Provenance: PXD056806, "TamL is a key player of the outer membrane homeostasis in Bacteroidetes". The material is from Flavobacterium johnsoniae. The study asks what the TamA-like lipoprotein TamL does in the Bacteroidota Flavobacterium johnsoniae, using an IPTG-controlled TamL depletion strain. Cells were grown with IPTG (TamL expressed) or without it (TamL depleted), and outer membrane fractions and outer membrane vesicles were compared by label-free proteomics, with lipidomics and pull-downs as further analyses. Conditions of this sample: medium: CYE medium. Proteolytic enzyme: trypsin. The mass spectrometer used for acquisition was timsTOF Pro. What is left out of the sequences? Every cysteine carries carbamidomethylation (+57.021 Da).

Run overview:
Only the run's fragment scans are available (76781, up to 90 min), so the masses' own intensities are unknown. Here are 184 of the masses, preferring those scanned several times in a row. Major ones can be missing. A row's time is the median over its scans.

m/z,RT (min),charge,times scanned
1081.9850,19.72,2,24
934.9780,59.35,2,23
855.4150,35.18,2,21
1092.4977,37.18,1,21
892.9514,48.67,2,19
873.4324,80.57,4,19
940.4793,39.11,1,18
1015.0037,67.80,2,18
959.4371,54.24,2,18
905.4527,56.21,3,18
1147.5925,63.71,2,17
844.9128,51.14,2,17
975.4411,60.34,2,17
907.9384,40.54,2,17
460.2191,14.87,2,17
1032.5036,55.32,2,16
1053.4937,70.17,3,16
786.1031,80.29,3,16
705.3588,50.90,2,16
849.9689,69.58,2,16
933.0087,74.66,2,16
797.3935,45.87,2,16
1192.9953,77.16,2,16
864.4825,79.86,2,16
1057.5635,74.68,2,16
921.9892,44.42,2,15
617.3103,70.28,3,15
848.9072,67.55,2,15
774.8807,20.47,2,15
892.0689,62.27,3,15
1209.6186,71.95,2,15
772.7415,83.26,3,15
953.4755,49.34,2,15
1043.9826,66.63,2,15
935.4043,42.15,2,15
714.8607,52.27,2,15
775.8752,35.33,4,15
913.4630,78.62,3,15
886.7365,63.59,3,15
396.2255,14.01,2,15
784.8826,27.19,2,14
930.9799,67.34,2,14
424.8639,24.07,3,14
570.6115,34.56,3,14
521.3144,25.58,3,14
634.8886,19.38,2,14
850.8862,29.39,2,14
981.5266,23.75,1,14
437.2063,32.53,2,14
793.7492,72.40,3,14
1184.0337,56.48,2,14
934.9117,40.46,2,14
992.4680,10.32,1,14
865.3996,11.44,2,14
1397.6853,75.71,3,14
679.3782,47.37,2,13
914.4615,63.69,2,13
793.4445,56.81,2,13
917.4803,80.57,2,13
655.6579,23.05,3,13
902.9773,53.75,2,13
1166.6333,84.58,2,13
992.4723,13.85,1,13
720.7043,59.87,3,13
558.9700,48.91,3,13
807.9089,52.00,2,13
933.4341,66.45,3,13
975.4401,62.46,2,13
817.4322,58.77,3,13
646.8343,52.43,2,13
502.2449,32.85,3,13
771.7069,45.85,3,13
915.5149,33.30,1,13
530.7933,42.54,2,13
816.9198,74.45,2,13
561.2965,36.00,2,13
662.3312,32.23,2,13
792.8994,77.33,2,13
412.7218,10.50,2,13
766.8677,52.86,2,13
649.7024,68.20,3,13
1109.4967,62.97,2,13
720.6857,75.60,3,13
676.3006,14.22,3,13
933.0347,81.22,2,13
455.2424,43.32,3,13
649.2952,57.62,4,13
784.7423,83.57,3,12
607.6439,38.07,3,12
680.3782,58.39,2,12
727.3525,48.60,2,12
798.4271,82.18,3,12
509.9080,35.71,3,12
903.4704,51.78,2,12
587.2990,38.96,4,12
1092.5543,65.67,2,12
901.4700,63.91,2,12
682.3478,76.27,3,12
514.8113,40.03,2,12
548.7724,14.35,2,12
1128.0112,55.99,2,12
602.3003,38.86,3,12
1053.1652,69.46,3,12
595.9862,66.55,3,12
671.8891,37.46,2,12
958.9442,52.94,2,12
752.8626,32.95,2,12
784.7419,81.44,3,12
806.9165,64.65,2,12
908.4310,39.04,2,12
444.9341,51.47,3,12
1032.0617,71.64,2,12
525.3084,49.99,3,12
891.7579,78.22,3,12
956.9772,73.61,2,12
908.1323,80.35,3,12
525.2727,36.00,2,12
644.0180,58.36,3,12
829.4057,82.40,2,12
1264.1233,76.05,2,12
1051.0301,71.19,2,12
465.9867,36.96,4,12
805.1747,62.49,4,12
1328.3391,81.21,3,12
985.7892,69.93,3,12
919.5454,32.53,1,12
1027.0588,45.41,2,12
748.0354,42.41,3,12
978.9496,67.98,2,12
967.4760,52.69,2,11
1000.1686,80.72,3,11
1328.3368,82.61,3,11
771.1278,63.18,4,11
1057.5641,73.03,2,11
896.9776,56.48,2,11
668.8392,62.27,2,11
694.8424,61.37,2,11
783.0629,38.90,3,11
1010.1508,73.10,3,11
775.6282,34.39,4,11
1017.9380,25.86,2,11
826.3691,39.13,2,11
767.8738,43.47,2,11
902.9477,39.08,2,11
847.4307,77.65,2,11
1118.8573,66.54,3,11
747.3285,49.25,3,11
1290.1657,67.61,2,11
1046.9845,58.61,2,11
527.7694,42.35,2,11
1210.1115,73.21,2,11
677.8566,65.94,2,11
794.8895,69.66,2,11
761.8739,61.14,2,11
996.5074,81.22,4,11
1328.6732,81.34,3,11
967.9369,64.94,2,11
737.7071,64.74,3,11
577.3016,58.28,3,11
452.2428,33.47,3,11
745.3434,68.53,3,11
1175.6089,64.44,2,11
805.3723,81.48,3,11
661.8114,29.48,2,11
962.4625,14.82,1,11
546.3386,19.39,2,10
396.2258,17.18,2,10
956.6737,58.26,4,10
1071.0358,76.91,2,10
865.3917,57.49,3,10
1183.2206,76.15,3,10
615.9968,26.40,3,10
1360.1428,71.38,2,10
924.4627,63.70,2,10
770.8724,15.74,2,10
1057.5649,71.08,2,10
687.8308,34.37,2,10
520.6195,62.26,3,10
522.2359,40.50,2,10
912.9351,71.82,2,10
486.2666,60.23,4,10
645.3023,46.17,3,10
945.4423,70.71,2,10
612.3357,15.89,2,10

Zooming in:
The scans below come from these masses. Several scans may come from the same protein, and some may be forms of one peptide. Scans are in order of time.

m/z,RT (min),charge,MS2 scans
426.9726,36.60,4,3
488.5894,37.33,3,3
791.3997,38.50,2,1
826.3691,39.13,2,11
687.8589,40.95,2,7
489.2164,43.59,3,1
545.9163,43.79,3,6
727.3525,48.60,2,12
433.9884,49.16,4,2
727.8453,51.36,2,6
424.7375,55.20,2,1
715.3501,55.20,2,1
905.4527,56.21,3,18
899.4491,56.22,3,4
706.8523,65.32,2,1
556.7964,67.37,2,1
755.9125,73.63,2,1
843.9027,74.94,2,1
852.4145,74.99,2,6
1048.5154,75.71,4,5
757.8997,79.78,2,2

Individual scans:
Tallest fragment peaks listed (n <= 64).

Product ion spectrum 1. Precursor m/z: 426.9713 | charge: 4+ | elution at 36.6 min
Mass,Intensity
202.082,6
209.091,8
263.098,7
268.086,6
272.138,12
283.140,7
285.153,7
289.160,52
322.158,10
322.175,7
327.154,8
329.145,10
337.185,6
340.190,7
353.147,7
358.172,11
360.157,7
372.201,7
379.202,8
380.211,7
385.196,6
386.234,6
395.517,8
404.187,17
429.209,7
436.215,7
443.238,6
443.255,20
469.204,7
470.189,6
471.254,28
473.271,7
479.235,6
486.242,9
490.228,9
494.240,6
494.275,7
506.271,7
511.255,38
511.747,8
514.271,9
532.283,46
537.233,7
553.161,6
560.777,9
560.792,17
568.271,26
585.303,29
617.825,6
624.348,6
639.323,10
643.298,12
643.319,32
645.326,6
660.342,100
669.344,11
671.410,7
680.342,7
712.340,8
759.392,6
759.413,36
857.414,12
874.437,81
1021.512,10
Explained peaks:
289.160	y2 +NR
404.187	y3 +D
532.283	y4 +K
660.342	y5 +Q
759.413	y6 +V
380.211	y6^2
874.437	y7 +D
1021.512	y8 +F
511.255	y8^2
560.792	y9^2 +V
617.825	y10^2 +N
358.172	b4
471.254	b5 +I
585.303	b6 +N
272.138	y2-NH3
514.271	y4-H2O
643.319	y5-NH3
322.158	y5-NH3^2
857.414	y7-NH3
429.209	y7-NH3^2
283.140	b3-H2O
568.271	b6-NH3
490.228	internal-FDVQ
Top candidate: GKDGINVFDVQKDNR
Chance of being right: 99%

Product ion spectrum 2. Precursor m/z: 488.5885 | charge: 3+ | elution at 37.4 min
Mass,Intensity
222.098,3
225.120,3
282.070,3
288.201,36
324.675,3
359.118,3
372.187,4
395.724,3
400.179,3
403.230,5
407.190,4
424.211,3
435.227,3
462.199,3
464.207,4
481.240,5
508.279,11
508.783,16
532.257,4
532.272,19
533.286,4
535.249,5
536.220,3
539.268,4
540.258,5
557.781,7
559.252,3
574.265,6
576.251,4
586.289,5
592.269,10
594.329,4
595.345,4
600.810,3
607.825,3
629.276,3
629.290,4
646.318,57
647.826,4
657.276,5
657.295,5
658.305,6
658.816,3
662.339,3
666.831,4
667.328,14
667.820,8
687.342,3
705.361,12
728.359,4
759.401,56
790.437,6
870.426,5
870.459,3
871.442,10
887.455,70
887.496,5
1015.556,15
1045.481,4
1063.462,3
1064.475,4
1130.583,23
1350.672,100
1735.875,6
Explained peaks:
288.201	y2 +LR
403.230	y3 +D
532.272	y4 +E
646.318	y5 +N
759.401	y6 +L
887.455	y7 +Q
1015.556	y8 +K
508.279	y8^2
1130.583	y9 +D
1350.672	y11 +GY
705.361	b6
629.290	y5-NH3
870.426	y7-NH3
435.227	y7-H2O^2
666.831	y11-H2O^2
667.328	y11-NH3^2
687.342	b6-H2O
359.118	internal-NED
372.187	internal-DKQ
407.190	internal-YDK
535.249	internal-YDKQ
Top candidate: LGYDKQLNEDLR
Chance of being right: 99%

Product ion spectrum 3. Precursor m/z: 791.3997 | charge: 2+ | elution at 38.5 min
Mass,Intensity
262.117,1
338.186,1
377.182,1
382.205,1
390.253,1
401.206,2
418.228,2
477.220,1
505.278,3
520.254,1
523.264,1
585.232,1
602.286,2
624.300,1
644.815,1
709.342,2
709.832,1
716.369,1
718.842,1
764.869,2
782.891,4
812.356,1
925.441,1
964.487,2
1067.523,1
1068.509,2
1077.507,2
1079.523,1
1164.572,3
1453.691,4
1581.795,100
Explained peaks:
505.278	y4
1067.523	y9
1164.572	y10 +P
1453.691	y13 +TST
418.228	b4
1077.507	b10
644.815	b12^2 +PN
602.286	y5-NH3
624.300	y11-H2O^2
718.842	y13-NH3^2
401.206	b4-NH3
709.342	b13-H2O^2
709.832	b13-NH3^2
782.891	precursor-NH3^2
1581.795	precursor
Top candidate: KTSTPEATFNPNFK
Chance of being right: 90%

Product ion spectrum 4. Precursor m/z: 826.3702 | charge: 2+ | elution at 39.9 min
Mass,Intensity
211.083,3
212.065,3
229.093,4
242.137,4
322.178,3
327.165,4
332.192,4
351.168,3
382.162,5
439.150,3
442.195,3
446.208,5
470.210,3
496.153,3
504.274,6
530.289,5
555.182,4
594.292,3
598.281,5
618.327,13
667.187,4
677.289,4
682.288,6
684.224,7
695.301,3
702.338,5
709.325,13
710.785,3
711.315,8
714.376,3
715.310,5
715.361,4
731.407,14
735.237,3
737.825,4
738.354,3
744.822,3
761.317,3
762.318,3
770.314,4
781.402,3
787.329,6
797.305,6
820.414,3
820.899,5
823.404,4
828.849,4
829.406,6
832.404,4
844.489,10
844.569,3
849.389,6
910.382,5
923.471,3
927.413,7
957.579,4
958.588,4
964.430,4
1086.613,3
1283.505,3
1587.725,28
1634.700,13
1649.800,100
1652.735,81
Explained peaks:
530.289	y4
702.338	y6 +GD
849.389	y7 +F
677.289	y11^2
446.208	b4
761.317	y13-NH3^2
Top candidate: IGQM[Oxidation]ENNFGDAHFR
Chance of being right: 90%

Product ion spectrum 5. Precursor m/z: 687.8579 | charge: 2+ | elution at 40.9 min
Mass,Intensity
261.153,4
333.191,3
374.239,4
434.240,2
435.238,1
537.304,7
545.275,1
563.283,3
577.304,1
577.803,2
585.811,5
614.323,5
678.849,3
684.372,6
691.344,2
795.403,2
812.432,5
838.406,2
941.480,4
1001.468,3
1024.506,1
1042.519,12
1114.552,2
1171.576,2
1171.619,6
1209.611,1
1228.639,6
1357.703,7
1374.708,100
Explained peaks:
261.153	y3 +GGK
374.239	y4 +L
537.304	y5 +Y
684.372	y6 +F
812.432	y7 +Q
941.480	y8 +E
1042.519	y9 +T
585.811	y10^2 +K
614.323	y11^2 +G
333.191	b3 +FGK
434.240	b4 +T
563.283	b5 +E
691.344	b6 +Q
838.406	b7 +F
1001.468	b8 +Y
1114.552	b9 +L
1171.576	b10 +G
795.403	y7-NH3
1024.506	y9-H2O
577.304	y10-NH3^2
1209.611	y11-H2O
545.275	b5-H2O
678.849	precursor-H2O^2
1374.708	precursor
Top candidate: FGKTEQFYLGGK
Chance of being right: 99%

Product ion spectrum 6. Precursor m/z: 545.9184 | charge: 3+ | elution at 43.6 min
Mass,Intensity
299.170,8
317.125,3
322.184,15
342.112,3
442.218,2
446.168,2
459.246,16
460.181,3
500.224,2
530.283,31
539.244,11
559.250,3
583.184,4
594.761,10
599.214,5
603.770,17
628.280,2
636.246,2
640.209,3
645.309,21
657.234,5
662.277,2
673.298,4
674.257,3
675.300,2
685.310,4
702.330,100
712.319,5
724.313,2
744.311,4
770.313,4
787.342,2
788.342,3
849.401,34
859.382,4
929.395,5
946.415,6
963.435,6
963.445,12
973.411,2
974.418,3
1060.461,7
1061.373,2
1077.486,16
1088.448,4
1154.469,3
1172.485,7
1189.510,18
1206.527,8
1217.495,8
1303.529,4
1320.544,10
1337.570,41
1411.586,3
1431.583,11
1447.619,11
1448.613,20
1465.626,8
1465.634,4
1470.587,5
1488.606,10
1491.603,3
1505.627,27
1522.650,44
Against scan 4, this peptide measures about 15.99 Da lighter. The peaks in common include that scan's y4, y6 and y7.
Explained peaks:
322.184	y2 +FR
459.246	y3 +H
530.283	y4 +A
645.309	y5 +D
702.330	y6 +G
849.401	y7 +F
963.445	y8 +N
1077.486	y9 +N
539.244	y9^2
1206.527	y10 +E
603.770	y10^2
1337.570	y11 +M
1465.626	y12 +Q
1522.650	y13 +G
299.170	b3 +IGQ
559.250	b5 +ME
673.298	b6 +N
787.342	b7 +N
442.218	y3-NH3
628.280	y5-NH3
685.310	y6-NH3
946.415	y8-NH3
1060.461	y9-NH3
1189.510	y10-NH3
594.761	y10-H2O^2
1320.544	y11-NH3
1447.619	y12-H2O
1448.613	y12-NH3
724.313	y12-H2O^2
1505.627	y13-NH3
770.313	b7-NH3
973.411	b9-H2O
1088.448	b10-H2O
317.125	internal-GQM
446.168	internal-GQME
Top candidate: IGQMENNFGDAHFR
Chance of being right: 99%

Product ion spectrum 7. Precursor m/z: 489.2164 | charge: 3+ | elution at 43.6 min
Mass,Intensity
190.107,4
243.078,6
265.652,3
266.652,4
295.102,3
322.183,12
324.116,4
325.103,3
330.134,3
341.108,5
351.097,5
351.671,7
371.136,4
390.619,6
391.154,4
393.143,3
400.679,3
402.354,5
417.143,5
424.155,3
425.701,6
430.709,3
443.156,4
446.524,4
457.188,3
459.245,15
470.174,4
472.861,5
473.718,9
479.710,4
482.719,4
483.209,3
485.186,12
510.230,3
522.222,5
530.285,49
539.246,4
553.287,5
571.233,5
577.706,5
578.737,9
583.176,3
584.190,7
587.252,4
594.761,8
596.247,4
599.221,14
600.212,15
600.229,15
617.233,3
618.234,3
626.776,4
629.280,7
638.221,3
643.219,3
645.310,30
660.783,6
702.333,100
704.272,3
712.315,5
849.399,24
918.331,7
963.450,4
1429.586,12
Against scan 6, this peptide measures about 170.11 Da lighter. The peaks in common include scan 6's y2, y3, y4, y5, y6, y7, y8 and y9^2. Shifted by that mass: scan 6's b7 to 617.233 (b5 here).
Explained peaks:
322.183	y2 +FR
459.245	y3 +H
530.285	y4 +A
645.310	y5 +D
702.333	y6 +G
351.671	y6^2
849.399	y7 +F
963.450	y8 +N
539.246	y9^2 +N
446.524	y11^3 +ME
617.233	b5
594.761	y10-H2O^2
243.078	b2-NH3
371.136	b3-H2O
485.186	b4-H2O
599.221	b5-H2O
600.212	b5-NH3
918.331	b8-H2O
483.209	precursor-H2O^3
Top candidate: QMENNFGDAHFR
Chance of being right: 99%

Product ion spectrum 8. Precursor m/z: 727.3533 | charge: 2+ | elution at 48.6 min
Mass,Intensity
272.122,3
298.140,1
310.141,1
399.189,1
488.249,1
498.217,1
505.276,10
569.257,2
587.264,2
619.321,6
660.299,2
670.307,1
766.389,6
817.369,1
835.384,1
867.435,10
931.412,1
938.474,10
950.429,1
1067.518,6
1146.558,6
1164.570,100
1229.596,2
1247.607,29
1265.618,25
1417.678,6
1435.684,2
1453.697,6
Compared with scan 3, this peptide measures about 128.09 Da lighter. Shared peaks include that scan's y4, y9 and y10.
Explained peaks:
505.276	y4
619.321	y5 +N
766.389	y6 +F
867.435	y7 +T
938.474	y8 +A
1067.518	y9 +E
1164.570	y10 +P
1265.618	y11 +T
587.264	b6
835.384	b8 +TF
488.249	y4-NH3
1146.558	y10-H2O
1247.607	y11-H2O
272.122	b3-H2O
498.217	b5-H2O
569.257	b6-H2O
670.307	b7-H2O
817.369	b8-H2O
931.412	b9-H2O
1453.697	precursor
298.140	internal-PEA
399.189	internal-TPEA
660.299	internal-PEATFN
Top candidate: TSTPEATFNPNFK
Chance of being right: 99%

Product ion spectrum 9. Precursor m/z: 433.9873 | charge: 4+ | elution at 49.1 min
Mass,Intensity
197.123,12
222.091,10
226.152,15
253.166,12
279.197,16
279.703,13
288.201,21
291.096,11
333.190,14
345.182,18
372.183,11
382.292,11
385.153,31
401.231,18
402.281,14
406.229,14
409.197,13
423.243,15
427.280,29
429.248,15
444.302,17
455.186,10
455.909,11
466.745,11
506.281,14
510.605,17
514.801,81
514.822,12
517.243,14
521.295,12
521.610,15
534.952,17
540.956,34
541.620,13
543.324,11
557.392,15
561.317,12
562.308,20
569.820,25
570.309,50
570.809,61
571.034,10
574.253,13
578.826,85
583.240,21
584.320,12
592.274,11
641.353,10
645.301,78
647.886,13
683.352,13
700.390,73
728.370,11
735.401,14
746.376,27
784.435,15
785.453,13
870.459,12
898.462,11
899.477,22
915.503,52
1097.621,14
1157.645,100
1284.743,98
Relative to scan 2, the neutral mass is about 269.18 Da heavier. Shared peaks include that scan's y2. Moved by the same mass: that scan's y5 to 915.503 (y7 here), y8 to 1284.743 (y10 here).
Explained peaks:
288.201	y2 +IR
444.302	y3 +R
557.392	y4 +L
279.197	y4^2
401.231	y6^2 +ED
915.503	y7 +N
514.801	y8^2 +L
578.826	y9^2 +Q
1284.743	y10 +K
700.390	y11^2 +D
521.610	y12^3 +Y
466.745	b8^2
427.280	y3-NH3
784.435	y6-NH3
898.462	y7-NH3
506.281	y8-NH3^2
569.820	y9-H2O^2
570.309	y9-NH3^2
570.809	y9-NH3^2 13C
Top candidate: LGYDKQLNEDLRIR
Chance of being right: 99%

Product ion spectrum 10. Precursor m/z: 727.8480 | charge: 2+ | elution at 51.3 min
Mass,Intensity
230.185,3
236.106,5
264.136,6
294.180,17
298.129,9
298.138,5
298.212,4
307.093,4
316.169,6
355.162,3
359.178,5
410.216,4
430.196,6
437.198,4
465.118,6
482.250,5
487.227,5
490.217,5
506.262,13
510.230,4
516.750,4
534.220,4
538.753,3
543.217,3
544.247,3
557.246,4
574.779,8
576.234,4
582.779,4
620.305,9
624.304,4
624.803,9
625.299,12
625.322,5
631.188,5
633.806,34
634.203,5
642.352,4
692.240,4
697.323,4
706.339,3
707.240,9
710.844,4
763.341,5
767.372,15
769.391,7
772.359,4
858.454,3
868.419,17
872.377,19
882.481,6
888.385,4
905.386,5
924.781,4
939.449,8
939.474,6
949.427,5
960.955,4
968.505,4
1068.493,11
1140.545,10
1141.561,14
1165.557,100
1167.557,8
Relative to scan 8, this peptide measures about 0.99 Da heavier. Shifted by that mass: that scan's y4 to 506.262, y5 to 620.305, y6 to 767.372, y7 to 868.419, y8 to 939.449.
Explained peaks:
294.180	y2 +FK
506.262	y4 +PN[Deamidated]
620.305	y5 +N
767.372	y6 +F
868.419	y7 +T
939.449	y8 +A
1068.493	y9 +E
1165.557	y10 +P
633.806	y11^2 +T
949.427	b9
624.803	y11-H2O^2
625.299	y11-NH3^2
298.138	internal-PEA
Top candidate: TSTPEATFNPN[Deamidated]FK
Chance of being right: 98%

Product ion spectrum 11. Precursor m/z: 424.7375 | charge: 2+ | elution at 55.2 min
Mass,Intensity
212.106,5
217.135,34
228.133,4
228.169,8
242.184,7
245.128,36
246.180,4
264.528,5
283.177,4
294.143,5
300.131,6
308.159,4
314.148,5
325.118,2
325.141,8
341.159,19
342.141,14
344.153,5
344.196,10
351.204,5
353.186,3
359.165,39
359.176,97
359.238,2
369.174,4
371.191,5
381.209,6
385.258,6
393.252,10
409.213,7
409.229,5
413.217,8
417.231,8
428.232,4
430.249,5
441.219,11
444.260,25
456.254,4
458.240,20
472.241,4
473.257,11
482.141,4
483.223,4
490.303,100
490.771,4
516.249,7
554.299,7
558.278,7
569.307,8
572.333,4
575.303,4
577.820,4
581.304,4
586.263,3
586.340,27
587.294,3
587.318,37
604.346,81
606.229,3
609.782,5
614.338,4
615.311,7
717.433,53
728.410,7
Explained peaks:
246.180	y2 +VK
393.252	y3 +F
490.303	y4 +P
604.346	y5 +N
717.433	y6 +I
245.128	b2 +MI
359.176	b3 +N
228.169	y2-H2O
587.318	y5-NH3
341.159	b3-H2O
342.141	b3-NH3
586.263	b5-NH3
217.135	a2
228.133	internal-IN
344.196	internal-PFV
458.240	internal-NPFV
Top candidate: MINPFVK
Chance of being right: 98%

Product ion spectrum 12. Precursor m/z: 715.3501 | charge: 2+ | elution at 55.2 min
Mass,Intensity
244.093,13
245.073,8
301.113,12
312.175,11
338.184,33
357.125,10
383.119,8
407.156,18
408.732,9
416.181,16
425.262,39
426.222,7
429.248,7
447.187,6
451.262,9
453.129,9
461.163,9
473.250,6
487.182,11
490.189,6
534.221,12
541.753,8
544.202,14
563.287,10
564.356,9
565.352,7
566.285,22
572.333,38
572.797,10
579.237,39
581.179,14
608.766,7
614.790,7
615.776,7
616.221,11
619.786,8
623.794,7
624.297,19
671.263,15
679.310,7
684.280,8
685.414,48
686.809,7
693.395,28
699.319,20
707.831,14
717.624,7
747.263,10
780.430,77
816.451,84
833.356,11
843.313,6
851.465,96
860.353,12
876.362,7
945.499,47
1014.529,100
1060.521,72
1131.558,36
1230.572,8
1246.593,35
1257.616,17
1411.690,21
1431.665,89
Explained peaks:
338.184	y2 +YR
564.356	y4 +LI
693.395	y5 +E
780.430	y6 +S
851.465	y7 +A
1014.529	y8 +Y
1257.616	y10 +N[Deamidated]Q
416.181	b4
579.237	b5 +Y
563.287	y9-NH3^2
407.156	internal-N[Deamidated]QY
Top candidate: TAN[Deamidated]QYASELIYR
Chance of being right: 75%
Lower-ranked matches: TANQ[Deamidated]YASELIYR 25%

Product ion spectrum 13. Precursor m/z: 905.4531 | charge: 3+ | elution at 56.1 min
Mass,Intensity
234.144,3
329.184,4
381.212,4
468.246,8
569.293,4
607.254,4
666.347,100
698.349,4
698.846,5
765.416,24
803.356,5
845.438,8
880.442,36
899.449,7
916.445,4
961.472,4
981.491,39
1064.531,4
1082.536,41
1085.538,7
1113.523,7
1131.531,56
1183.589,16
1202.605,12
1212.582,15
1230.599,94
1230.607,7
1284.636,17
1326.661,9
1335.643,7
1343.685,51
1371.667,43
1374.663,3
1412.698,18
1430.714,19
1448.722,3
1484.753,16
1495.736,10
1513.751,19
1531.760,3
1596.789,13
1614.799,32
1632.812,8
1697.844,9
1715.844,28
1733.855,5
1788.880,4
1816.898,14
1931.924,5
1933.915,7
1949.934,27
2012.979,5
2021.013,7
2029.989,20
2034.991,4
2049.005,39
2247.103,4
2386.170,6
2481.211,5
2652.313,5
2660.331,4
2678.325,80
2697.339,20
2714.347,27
Explained peaks:
234.144	y2 +SK
381.212	y3 +F
468.246	y4 +S
569.293	y5 +T
666.347	y6 +P
765.416	y7 +V
880.442	y8 +D
981.491	y9 +T
1082.536	y10 +T
1183.589	y11 +T
1284.636	y12 +T
1371.667	y13 +S
1484.753	y14 +I
2386.170	y23
329.184	b3 +NTI
845.438	b8
1131.531	b11 +DGN
1230.599	b12 +V
1343.685	b13 +I
1430.714	b14 +S
1531.760	b15 +T
1632.812	b16 +T
1733.855	b17 +T
1949.934	b19 +TD
2049.005	b20 +V
2247.103	b22 +PT
2481.211	b24 +SF
1064.531	y10-H2O
1113.523	b11-H2O
1212.582	b12-H2O
1326.661	b13-NH3
1412.698	b14-H2O
1513.751	b15-H2O
1614.799	b16-H2O
1715.844	b17-H2O
1816.898	b18-H2O
1931.924	b19-H2O
1202.605	a12
2021.013	a20
899.449	precursor-H2O^3
2714.347	precursor
Top candidate: NTITKTDADGNVISTTTTDVPTSFSK
Chance of being right: 98%

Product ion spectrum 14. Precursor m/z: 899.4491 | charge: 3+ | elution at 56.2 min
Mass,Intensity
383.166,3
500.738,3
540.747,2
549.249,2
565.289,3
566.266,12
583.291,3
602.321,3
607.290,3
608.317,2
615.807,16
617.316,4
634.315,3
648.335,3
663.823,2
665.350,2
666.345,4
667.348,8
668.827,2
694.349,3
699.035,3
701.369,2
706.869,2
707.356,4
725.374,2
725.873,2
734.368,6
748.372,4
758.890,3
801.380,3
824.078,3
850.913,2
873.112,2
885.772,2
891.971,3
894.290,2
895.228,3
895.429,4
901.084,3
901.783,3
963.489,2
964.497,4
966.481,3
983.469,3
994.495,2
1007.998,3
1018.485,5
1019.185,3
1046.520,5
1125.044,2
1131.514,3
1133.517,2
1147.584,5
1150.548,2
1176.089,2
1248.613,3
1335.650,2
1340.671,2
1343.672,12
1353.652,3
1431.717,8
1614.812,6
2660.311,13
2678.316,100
Explained peaks:
666.345	y6
963.489	y9 +T[Dehydrated]DV
583.291	y11^2 +TT
1353.652	y13 +ST
1131.514	b11
566.266	b11^2
615.807	b12^2 +V
1343.672	b13 +I
966.481	b19^2
648.335	y6-H2O
1046.520	y10-H2O
1147.584	y11-H2O
1248.613	y12-H2O
1335.650	y13-H2O
668.827	y13-NH3^2
1125.044	y22-H2O^2
1176.089	y23-NH3^2
500.738	b10-NH3^2
607.290	b12-NH3^2
663.823	b13-NH3^2
707.356	b14-NH3^2
1614.812	b16-H2O
Top candidate: NTITKTDADGNVISTTTT[Dehydrated]DVPTSFSK
Chance of being right: 20%
Lower-ranked matches: NTITKTDADGNVISTTTTD[Dehydrated]VPTSFSK 10%; NTITKTDADGNVISTTT[Dehydrated]TDVPTSFSK 5%

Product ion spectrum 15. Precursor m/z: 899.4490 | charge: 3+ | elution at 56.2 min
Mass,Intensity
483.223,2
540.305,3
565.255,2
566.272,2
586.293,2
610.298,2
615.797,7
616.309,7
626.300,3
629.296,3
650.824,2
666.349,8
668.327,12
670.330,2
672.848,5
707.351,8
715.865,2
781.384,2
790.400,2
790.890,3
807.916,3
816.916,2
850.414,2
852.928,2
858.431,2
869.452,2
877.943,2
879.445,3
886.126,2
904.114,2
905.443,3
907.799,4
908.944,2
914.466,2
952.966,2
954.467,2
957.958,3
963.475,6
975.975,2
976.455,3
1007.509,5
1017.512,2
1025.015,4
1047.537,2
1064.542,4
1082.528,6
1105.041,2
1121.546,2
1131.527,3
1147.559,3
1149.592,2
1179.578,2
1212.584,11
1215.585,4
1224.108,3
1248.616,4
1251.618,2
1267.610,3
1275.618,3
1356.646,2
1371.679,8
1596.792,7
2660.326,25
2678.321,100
Explained peaks:
666.349	y6
1082.528	y10
1131.527	b11
566.272	b11^2
615.797	b12^2 +V
715.865	b14^2 +IS
807.916	b16^2 +TT[Dehydrated]
858.431	b17^2 +T
908.944	b18^2 +T
1064.542	b21^2 +DVP
1275.618	b25^2
963.475	y9-H2O
1147.559	y11-H2O
1248.616	y12-H2O
668.327	y13-H2O^2
952.966	y19-H2O^2
540.305	b5-H2O
1212.584	b12-H2O
707.351	b14-NH3^2
1596.792	b16-H2O
957.958	b19-NH3^2
Top candidate: NTITKTDADGNVISTT[Dehydrated]TTDVPTSFSK
Chance of being right: 10%
Lower-ranked matches: NTITKTDADGNVISTTTT[Dehydrated]DVPTSFSK 10%; NTITKTDADGNVISTTT[Dehydrated]TDVPTSFSK 10%

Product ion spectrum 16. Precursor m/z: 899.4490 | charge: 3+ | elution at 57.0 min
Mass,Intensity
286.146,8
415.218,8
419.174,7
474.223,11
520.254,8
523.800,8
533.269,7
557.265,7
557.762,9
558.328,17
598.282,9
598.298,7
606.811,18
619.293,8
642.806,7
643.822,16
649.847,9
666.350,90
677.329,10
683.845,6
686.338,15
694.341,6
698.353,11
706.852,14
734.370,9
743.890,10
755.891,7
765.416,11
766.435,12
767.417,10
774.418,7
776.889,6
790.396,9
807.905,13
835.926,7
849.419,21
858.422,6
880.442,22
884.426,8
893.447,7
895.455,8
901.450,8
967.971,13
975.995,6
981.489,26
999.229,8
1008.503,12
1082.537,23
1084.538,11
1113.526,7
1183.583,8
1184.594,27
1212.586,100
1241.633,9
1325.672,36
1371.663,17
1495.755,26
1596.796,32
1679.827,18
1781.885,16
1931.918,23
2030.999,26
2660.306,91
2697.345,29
Explained peaks:
666.350	y6
765.416	y7 +V
880.442	y8 +D
981.489	y9 +T
1082.537	y10 +T
1183.583	y11 +T
1371.663	y13 +ST
686.338	y13^2
1184.594	y23^2
558.328	b5
1113.526	b11
557.265	b11^2
1212.586	b12 +V
1325.672	b13 +I
706.852	b14^2 +S
807.905	b16^2 +TT
858.422	b17^2 +T
1931.918	b19 +TD
2030.999	b20 +V
677.329	y13-H2O^2
734.370	y14-NH3^2
598.282	b12-NH3^2
1495.755	b15-H2O
1596.796	b16-H2O
893.447	precursor-H2O^3
557.762	b11^2 13C
Top candidate: NTITKT[Dehydrated]DADGNVISTTTTDVPTSFSK
Chance of being right: 35%
Lower-ranked matches: NTITKTDAD[Dehydrated]GNVISTTTTDVPTSFSK 20%; NTITKTD[Dehydrated]ADGNVISTTTTDVPTSFSK 20%; NTIT[Dehydrated]KTDADGNVISTTTTDVPTSFSK 10%

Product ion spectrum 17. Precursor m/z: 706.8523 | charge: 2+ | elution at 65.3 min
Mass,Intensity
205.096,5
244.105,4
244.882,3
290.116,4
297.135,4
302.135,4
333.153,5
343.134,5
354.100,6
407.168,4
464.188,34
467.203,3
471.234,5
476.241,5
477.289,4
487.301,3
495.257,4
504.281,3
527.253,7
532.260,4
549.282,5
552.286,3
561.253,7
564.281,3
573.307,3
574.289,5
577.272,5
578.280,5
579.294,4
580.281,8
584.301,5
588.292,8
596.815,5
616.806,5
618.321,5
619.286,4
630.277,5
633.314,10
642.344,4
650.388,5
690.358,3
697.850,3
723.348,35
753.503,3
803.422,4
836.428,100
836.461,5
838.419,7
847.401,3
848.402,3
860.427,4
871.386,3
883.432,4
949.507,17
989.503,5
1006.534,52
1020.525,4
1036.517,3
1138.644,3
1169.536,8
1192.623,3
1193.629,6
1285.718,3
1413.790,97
Explained peaks:
495.257	y4
723.348	y6 +NN
836.428	y7 +L
949.507	y8 +I
1006.534	y9 +G
1192.623	y10 +W
596.815	y10^2
407.168	b3 +GYW
464.188	b4 +G
577.272	b5 +I
690.358	b6 +L
989.503	y9-NH3
588.292	y10-NH3^2
549.282	a5
697.850	precursor-H2O^2
343.134	internal-NNN
Top candidate: GYWGILNNNAYK
Chance of being right: 99%

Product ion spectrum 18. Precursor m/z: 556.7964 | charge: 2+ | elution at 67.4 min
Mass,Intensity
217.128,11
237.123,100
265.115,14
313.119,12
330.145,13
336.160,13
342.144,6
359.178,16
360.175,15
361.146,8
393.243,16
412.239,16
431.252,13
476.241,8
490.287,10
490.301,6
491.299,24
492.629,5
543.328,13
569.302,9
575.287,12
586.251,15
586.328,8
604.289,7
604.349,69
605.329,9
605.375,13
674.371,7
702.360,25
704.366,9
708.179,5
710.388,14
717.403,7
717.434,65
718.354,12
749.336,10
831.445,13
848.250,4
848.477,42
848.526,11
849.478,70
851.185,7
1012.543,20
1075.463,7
Relative to scan 11, the neutral mass is about 264.12 Da heavier. Shared peaks include scan 11's y3, y4, y5 and y6.
Explained peaks:
393.243	y3 +FVK
490.301	y4 +P
604.349	y5 +N
717.434	y6 +I
848.477	y7 +M
265.115	b2 +TY
831.445	y7-NH3
237.123	a2
359.178	internal-MIN
Top candidate: TYMINPFVK
Chance of being right: 99%

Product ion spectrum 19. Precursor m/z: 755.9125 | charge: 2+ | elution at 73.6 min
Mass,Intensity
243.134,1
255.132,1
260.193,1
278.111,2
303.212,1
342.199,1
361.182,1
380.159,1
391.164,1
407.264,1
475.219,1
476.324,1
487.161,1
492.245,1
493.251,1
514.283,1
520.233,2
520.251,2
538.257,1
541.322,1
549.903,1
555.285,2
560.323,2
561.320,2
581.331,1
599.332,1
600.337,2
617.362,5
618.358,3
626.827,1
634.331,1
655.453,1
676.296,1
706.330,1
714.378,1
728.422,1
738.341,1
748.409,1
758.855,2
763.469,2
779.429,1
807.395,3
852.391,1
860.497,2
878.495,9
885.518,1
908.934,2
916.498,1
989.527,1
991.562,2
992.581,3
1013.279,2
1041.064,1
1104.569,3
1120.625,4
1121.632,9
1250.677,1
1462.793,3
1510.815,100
Explained peaks:
260.193	y2 +IK
407.264	y3 +F
763.469	y6 +KLD
878.495	y7 +D
1120.625	y9 +Q[Deamidated]I
617.362	y10^2 +L
278.111	b3 +GGY
520.233	b5 +LQ[Deamidated]
989.527	b9
1104.569	b10 +D
618.358	y5-NH3
860.497	y7-H2O
492.245	a5
1510.815	precursor
Top candidate: GGYLQ[Deamidated]IDKLDFIK
Chance of being right: 98%

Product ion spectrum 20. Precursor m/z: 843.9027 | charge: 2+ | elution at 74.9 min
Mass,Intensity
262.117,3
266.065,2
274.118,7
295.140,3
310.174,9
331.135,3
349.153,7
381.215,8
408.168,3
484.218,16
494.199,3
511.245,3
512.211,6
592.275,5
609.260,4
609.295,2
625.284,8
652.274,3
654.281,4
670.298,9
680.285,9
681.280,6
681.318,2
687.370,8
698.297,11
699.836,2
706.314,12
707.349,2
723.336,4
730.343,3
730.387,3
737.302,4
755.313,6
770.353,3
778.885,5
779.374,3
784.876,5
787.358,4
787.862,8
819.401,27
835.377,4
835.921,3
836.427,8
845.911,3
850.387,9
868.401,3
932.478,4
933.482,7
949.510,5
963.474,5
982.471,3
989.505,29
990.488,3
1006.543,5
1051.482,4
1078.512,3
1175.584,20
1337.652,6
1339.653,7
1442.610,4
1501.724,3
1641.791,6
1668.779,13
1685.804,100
Explained peaks: none
Top candidate: no confident match

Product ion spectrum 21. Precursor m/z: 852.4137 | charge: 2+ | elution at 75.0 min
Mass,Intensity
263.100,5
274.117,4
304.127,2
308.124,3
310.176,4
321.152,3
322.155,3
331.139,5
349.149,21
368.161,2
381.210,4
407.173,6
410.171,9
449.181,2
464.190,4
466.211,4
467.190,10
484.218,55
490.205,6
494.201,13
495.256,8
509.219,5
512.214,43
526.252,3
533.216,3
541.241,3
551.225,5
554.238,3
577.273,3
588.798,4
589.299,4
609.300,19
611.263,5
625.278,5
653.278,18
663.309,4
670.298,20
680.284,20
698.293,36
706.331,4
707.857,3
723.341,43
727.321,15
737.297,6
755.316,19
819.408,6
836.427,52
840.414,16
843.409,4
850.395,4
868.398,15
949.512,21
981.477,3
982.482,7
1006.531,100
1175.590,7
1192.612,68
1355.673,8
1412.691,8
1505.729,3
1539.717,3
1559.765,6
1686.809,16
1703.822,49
Against scan 17, this peptide measures about 291.12 Da heavier. The peaks in common include that scan's y4, y6, y7, y8, y9 and y10. Moved by the same mass: scan 17's b3 to 698.293 (b6 here), b4 to 755.316 (b7 here), b5 to 868.398 (b8 here), b6 to 981.477 (b9 here).
Explained peaks:
310.176	y2 +YK
381.210	y3 +A
495.256	y4 +N
609.300	y5 +N
723.341	y6 +N
836.427	y7 +L
949.512	y8 +I
1006.531	y9 +G
1192.612	y10 +W
1355.673	y11 +Y
1412.691	y12 +G
1559.765	y13 +F
349.149	b4
512.214	b5 +Y
698.293	b6 +W
755.316	b7 +G
868.398	b8 +I
981.477	b9 +L
1175.590	y10-NH3
274.117	b3-H2O
331.139	b4-H2O
494.201	b5-H2O
680.284	b6-H2O
737.297	b7-H2O
850.395	b8-H2O
484.218	a5
670.298	a6
727.321	a7
843.409	precursor-H2O^2
1703.822	precursor
368.161	internal-FGY
407.173	internal-GYW
464.190	internal-GYWG
554.238	internal-FGYW
Top candidate: SGFGYWGILNNNAYK
Chance of being right: 99%

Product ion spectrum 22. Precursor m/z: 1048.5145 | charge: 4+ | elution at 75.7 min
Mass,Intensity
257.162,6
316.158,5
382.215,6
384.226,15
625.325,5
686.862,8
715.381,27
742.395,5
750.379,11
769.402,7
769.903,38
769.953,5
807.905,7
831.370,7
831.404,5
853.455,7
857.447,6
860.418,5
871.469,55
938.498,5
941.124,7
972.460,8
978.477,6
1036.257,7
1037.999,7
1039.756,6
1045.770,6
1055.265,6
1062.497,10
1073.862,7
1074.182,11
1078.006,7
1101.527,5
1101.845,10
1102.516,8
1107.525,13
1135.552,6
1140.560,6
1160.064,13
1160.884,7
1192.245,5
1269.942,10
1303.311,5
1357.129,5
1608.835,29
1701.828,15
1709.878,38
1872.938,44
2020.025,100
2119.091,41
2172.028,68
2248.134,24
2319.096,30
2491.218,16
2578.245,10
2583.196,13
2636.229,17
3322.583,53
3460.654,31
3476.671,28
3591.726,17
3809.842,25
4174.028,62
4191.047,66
Explained peaks:
769.402	y15^2
1608.835	y16 +A
1709.878	y17 +T
1872.938	y18 +Y
2020.025	y19 +F
2119.091	y20 +V
2248.134	y21 +E
2491.218	y23 +NE
2578.245	y24 +S
978.477	y27^3 +LNQ
1073.862	y30^3 +N[Deamidated]GN
1107.525	y31^3 +T
1140.560	y32^3 +V
1269.942	y36^3
384.226	b4
715.381	b7 +SML
871.469	b9 +GV
2172.028	b21
2319.096	b22 +F
2583.196	b24 +YT
1701.828	y32-NH3^2
853.455	b9-H2O
2636.229	b25-H2O
257.162	a3
4191.047	precursor
Top candidate: NGLVSMLGVTN[Deamidated]GNLNQSNEEVFYTAGPNTNTTHSPSILAK
Chance of being right: 50%
Lower-ranked matches: NGLVSMLGVTNGN[Deamidated]LNQSNEEVFYTAGPNTNTTHSPSILAK 10%; NGLVSMLGVTNGNLN[Deamidated]QSNEEVFYTAGPNTNTTHSPSILAK 10%; NGLVSMLGVTNGNLNQ[Deamidated]SNEEVFYTAGPNTNTTHSPSILAK 5%

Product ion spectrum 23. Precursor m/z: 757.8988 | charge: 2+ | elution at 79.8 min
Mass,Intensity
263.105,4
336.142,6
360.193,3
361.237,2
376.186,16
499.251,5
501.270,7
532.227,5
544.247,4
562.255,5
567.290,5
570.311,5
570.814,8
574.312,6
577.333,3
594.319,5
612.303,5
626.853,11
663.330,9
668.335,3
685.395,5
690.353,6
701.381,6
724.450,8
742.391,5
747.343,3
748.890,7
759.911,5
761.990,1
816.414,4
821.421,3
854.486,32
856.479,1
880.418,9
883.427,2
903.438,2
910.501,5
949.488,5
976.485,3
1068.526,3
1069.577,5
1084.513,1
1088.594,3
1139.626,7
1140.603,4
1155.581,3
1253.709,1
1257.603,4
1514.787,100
Explained peaks:
854.486	y7
1139.626	y10 +ADV
570.311	y10^2
626.853	y11^2 +L
263.105	b2 +DF
376.186	b3 +L
562.255	b5 +AD
577.333	y5-H2O
544.247	b5-H2O
903.438	b8-NH3
748.890	precursor-H2O^2
Top candidate: DFLADVMKYATIK
Chance of being right: 90%

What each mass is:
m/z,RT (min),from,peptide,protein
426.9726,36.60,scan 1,GKDGINVFDVQKDNR,Porin (A5FJ03)
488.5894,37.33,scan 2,LGYDKQLNEDLR,Porin (A5FJ03)
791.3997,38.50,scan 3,KTSTPEATFNPNFK,Porin (A5FJ03)
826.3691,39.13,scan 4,IGQM[Oxidation]ENNFGDAHFR,Porin (A5FJ03)
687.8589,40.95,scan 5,FGKTEQFYLGGK,Porin (A5FJ03)
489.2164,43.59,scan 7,QMENNFGDAHFR,Porin (A5FJ03)
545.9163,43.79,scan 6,IGQMENNFGDAHFR,Porin (A5FJ03)
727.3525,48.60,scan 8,TSTPEATFNPNFK,Porin (A5FJ03)
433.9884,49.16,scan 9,LGYDKQLNEDLRIR,Porin (A5FJ03)
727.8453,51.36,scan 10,TSTPEATFNPN[Deamidated]FK,Porin (A5FJ03)
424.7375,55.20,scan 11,MINPFVK,Porin (A5FJ03)
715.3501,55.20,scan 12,TAN[Deamidated]QYASELIYR (site uncertain),Porin (A5FJ03)
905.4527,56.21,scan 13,NTITKTDADGNVISTTTTDVPTSFSK,Porin (A5FJ03)
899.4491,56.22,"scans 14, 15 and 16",NTITKT[Dehydrated]DADGNVISTTTTDVPTSFSK (site uncertain),Porin (A5FJ03)
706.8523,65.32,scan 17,GYWGILNNNAYK,Porin (A5FJ03)
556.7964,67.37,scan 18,TYMINPFVK,Porin (A5FJ03)
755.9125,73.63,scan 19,GGYLQ[Deamidated]IDKLDFIK,Porin (A5FJ03)
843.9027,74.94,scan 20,unlabelled,-
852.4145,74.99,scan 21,SGFGYWGILNNNAYK,Porin (A5FJ03)
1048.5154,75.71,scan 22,NGLVSMLGVTN[Deamidated]GNLNQSNEEVFYTAGPNTNTTHSPSILAK (uncertain),"Porin (A5FJ03), if the peptide is right"
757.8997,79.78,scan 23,DFLADVMKYATIK,Porin (A5FJ03)

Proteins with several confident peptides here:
- Scans 1, 2, 3, 4, 5, 6, 7, 8, 9, 10, 11, 12, 13, 16, 17, 18, 19, 21 and 23: 16 peptides of Porin (Fjoh_1779, A5FJ03). These scans cover residues 33-47, 141-153, 155-181, 255-268, 290-343, 348-356 and 382-405 of its 483 residues. Scans 14, 15 and 22 may belong here too.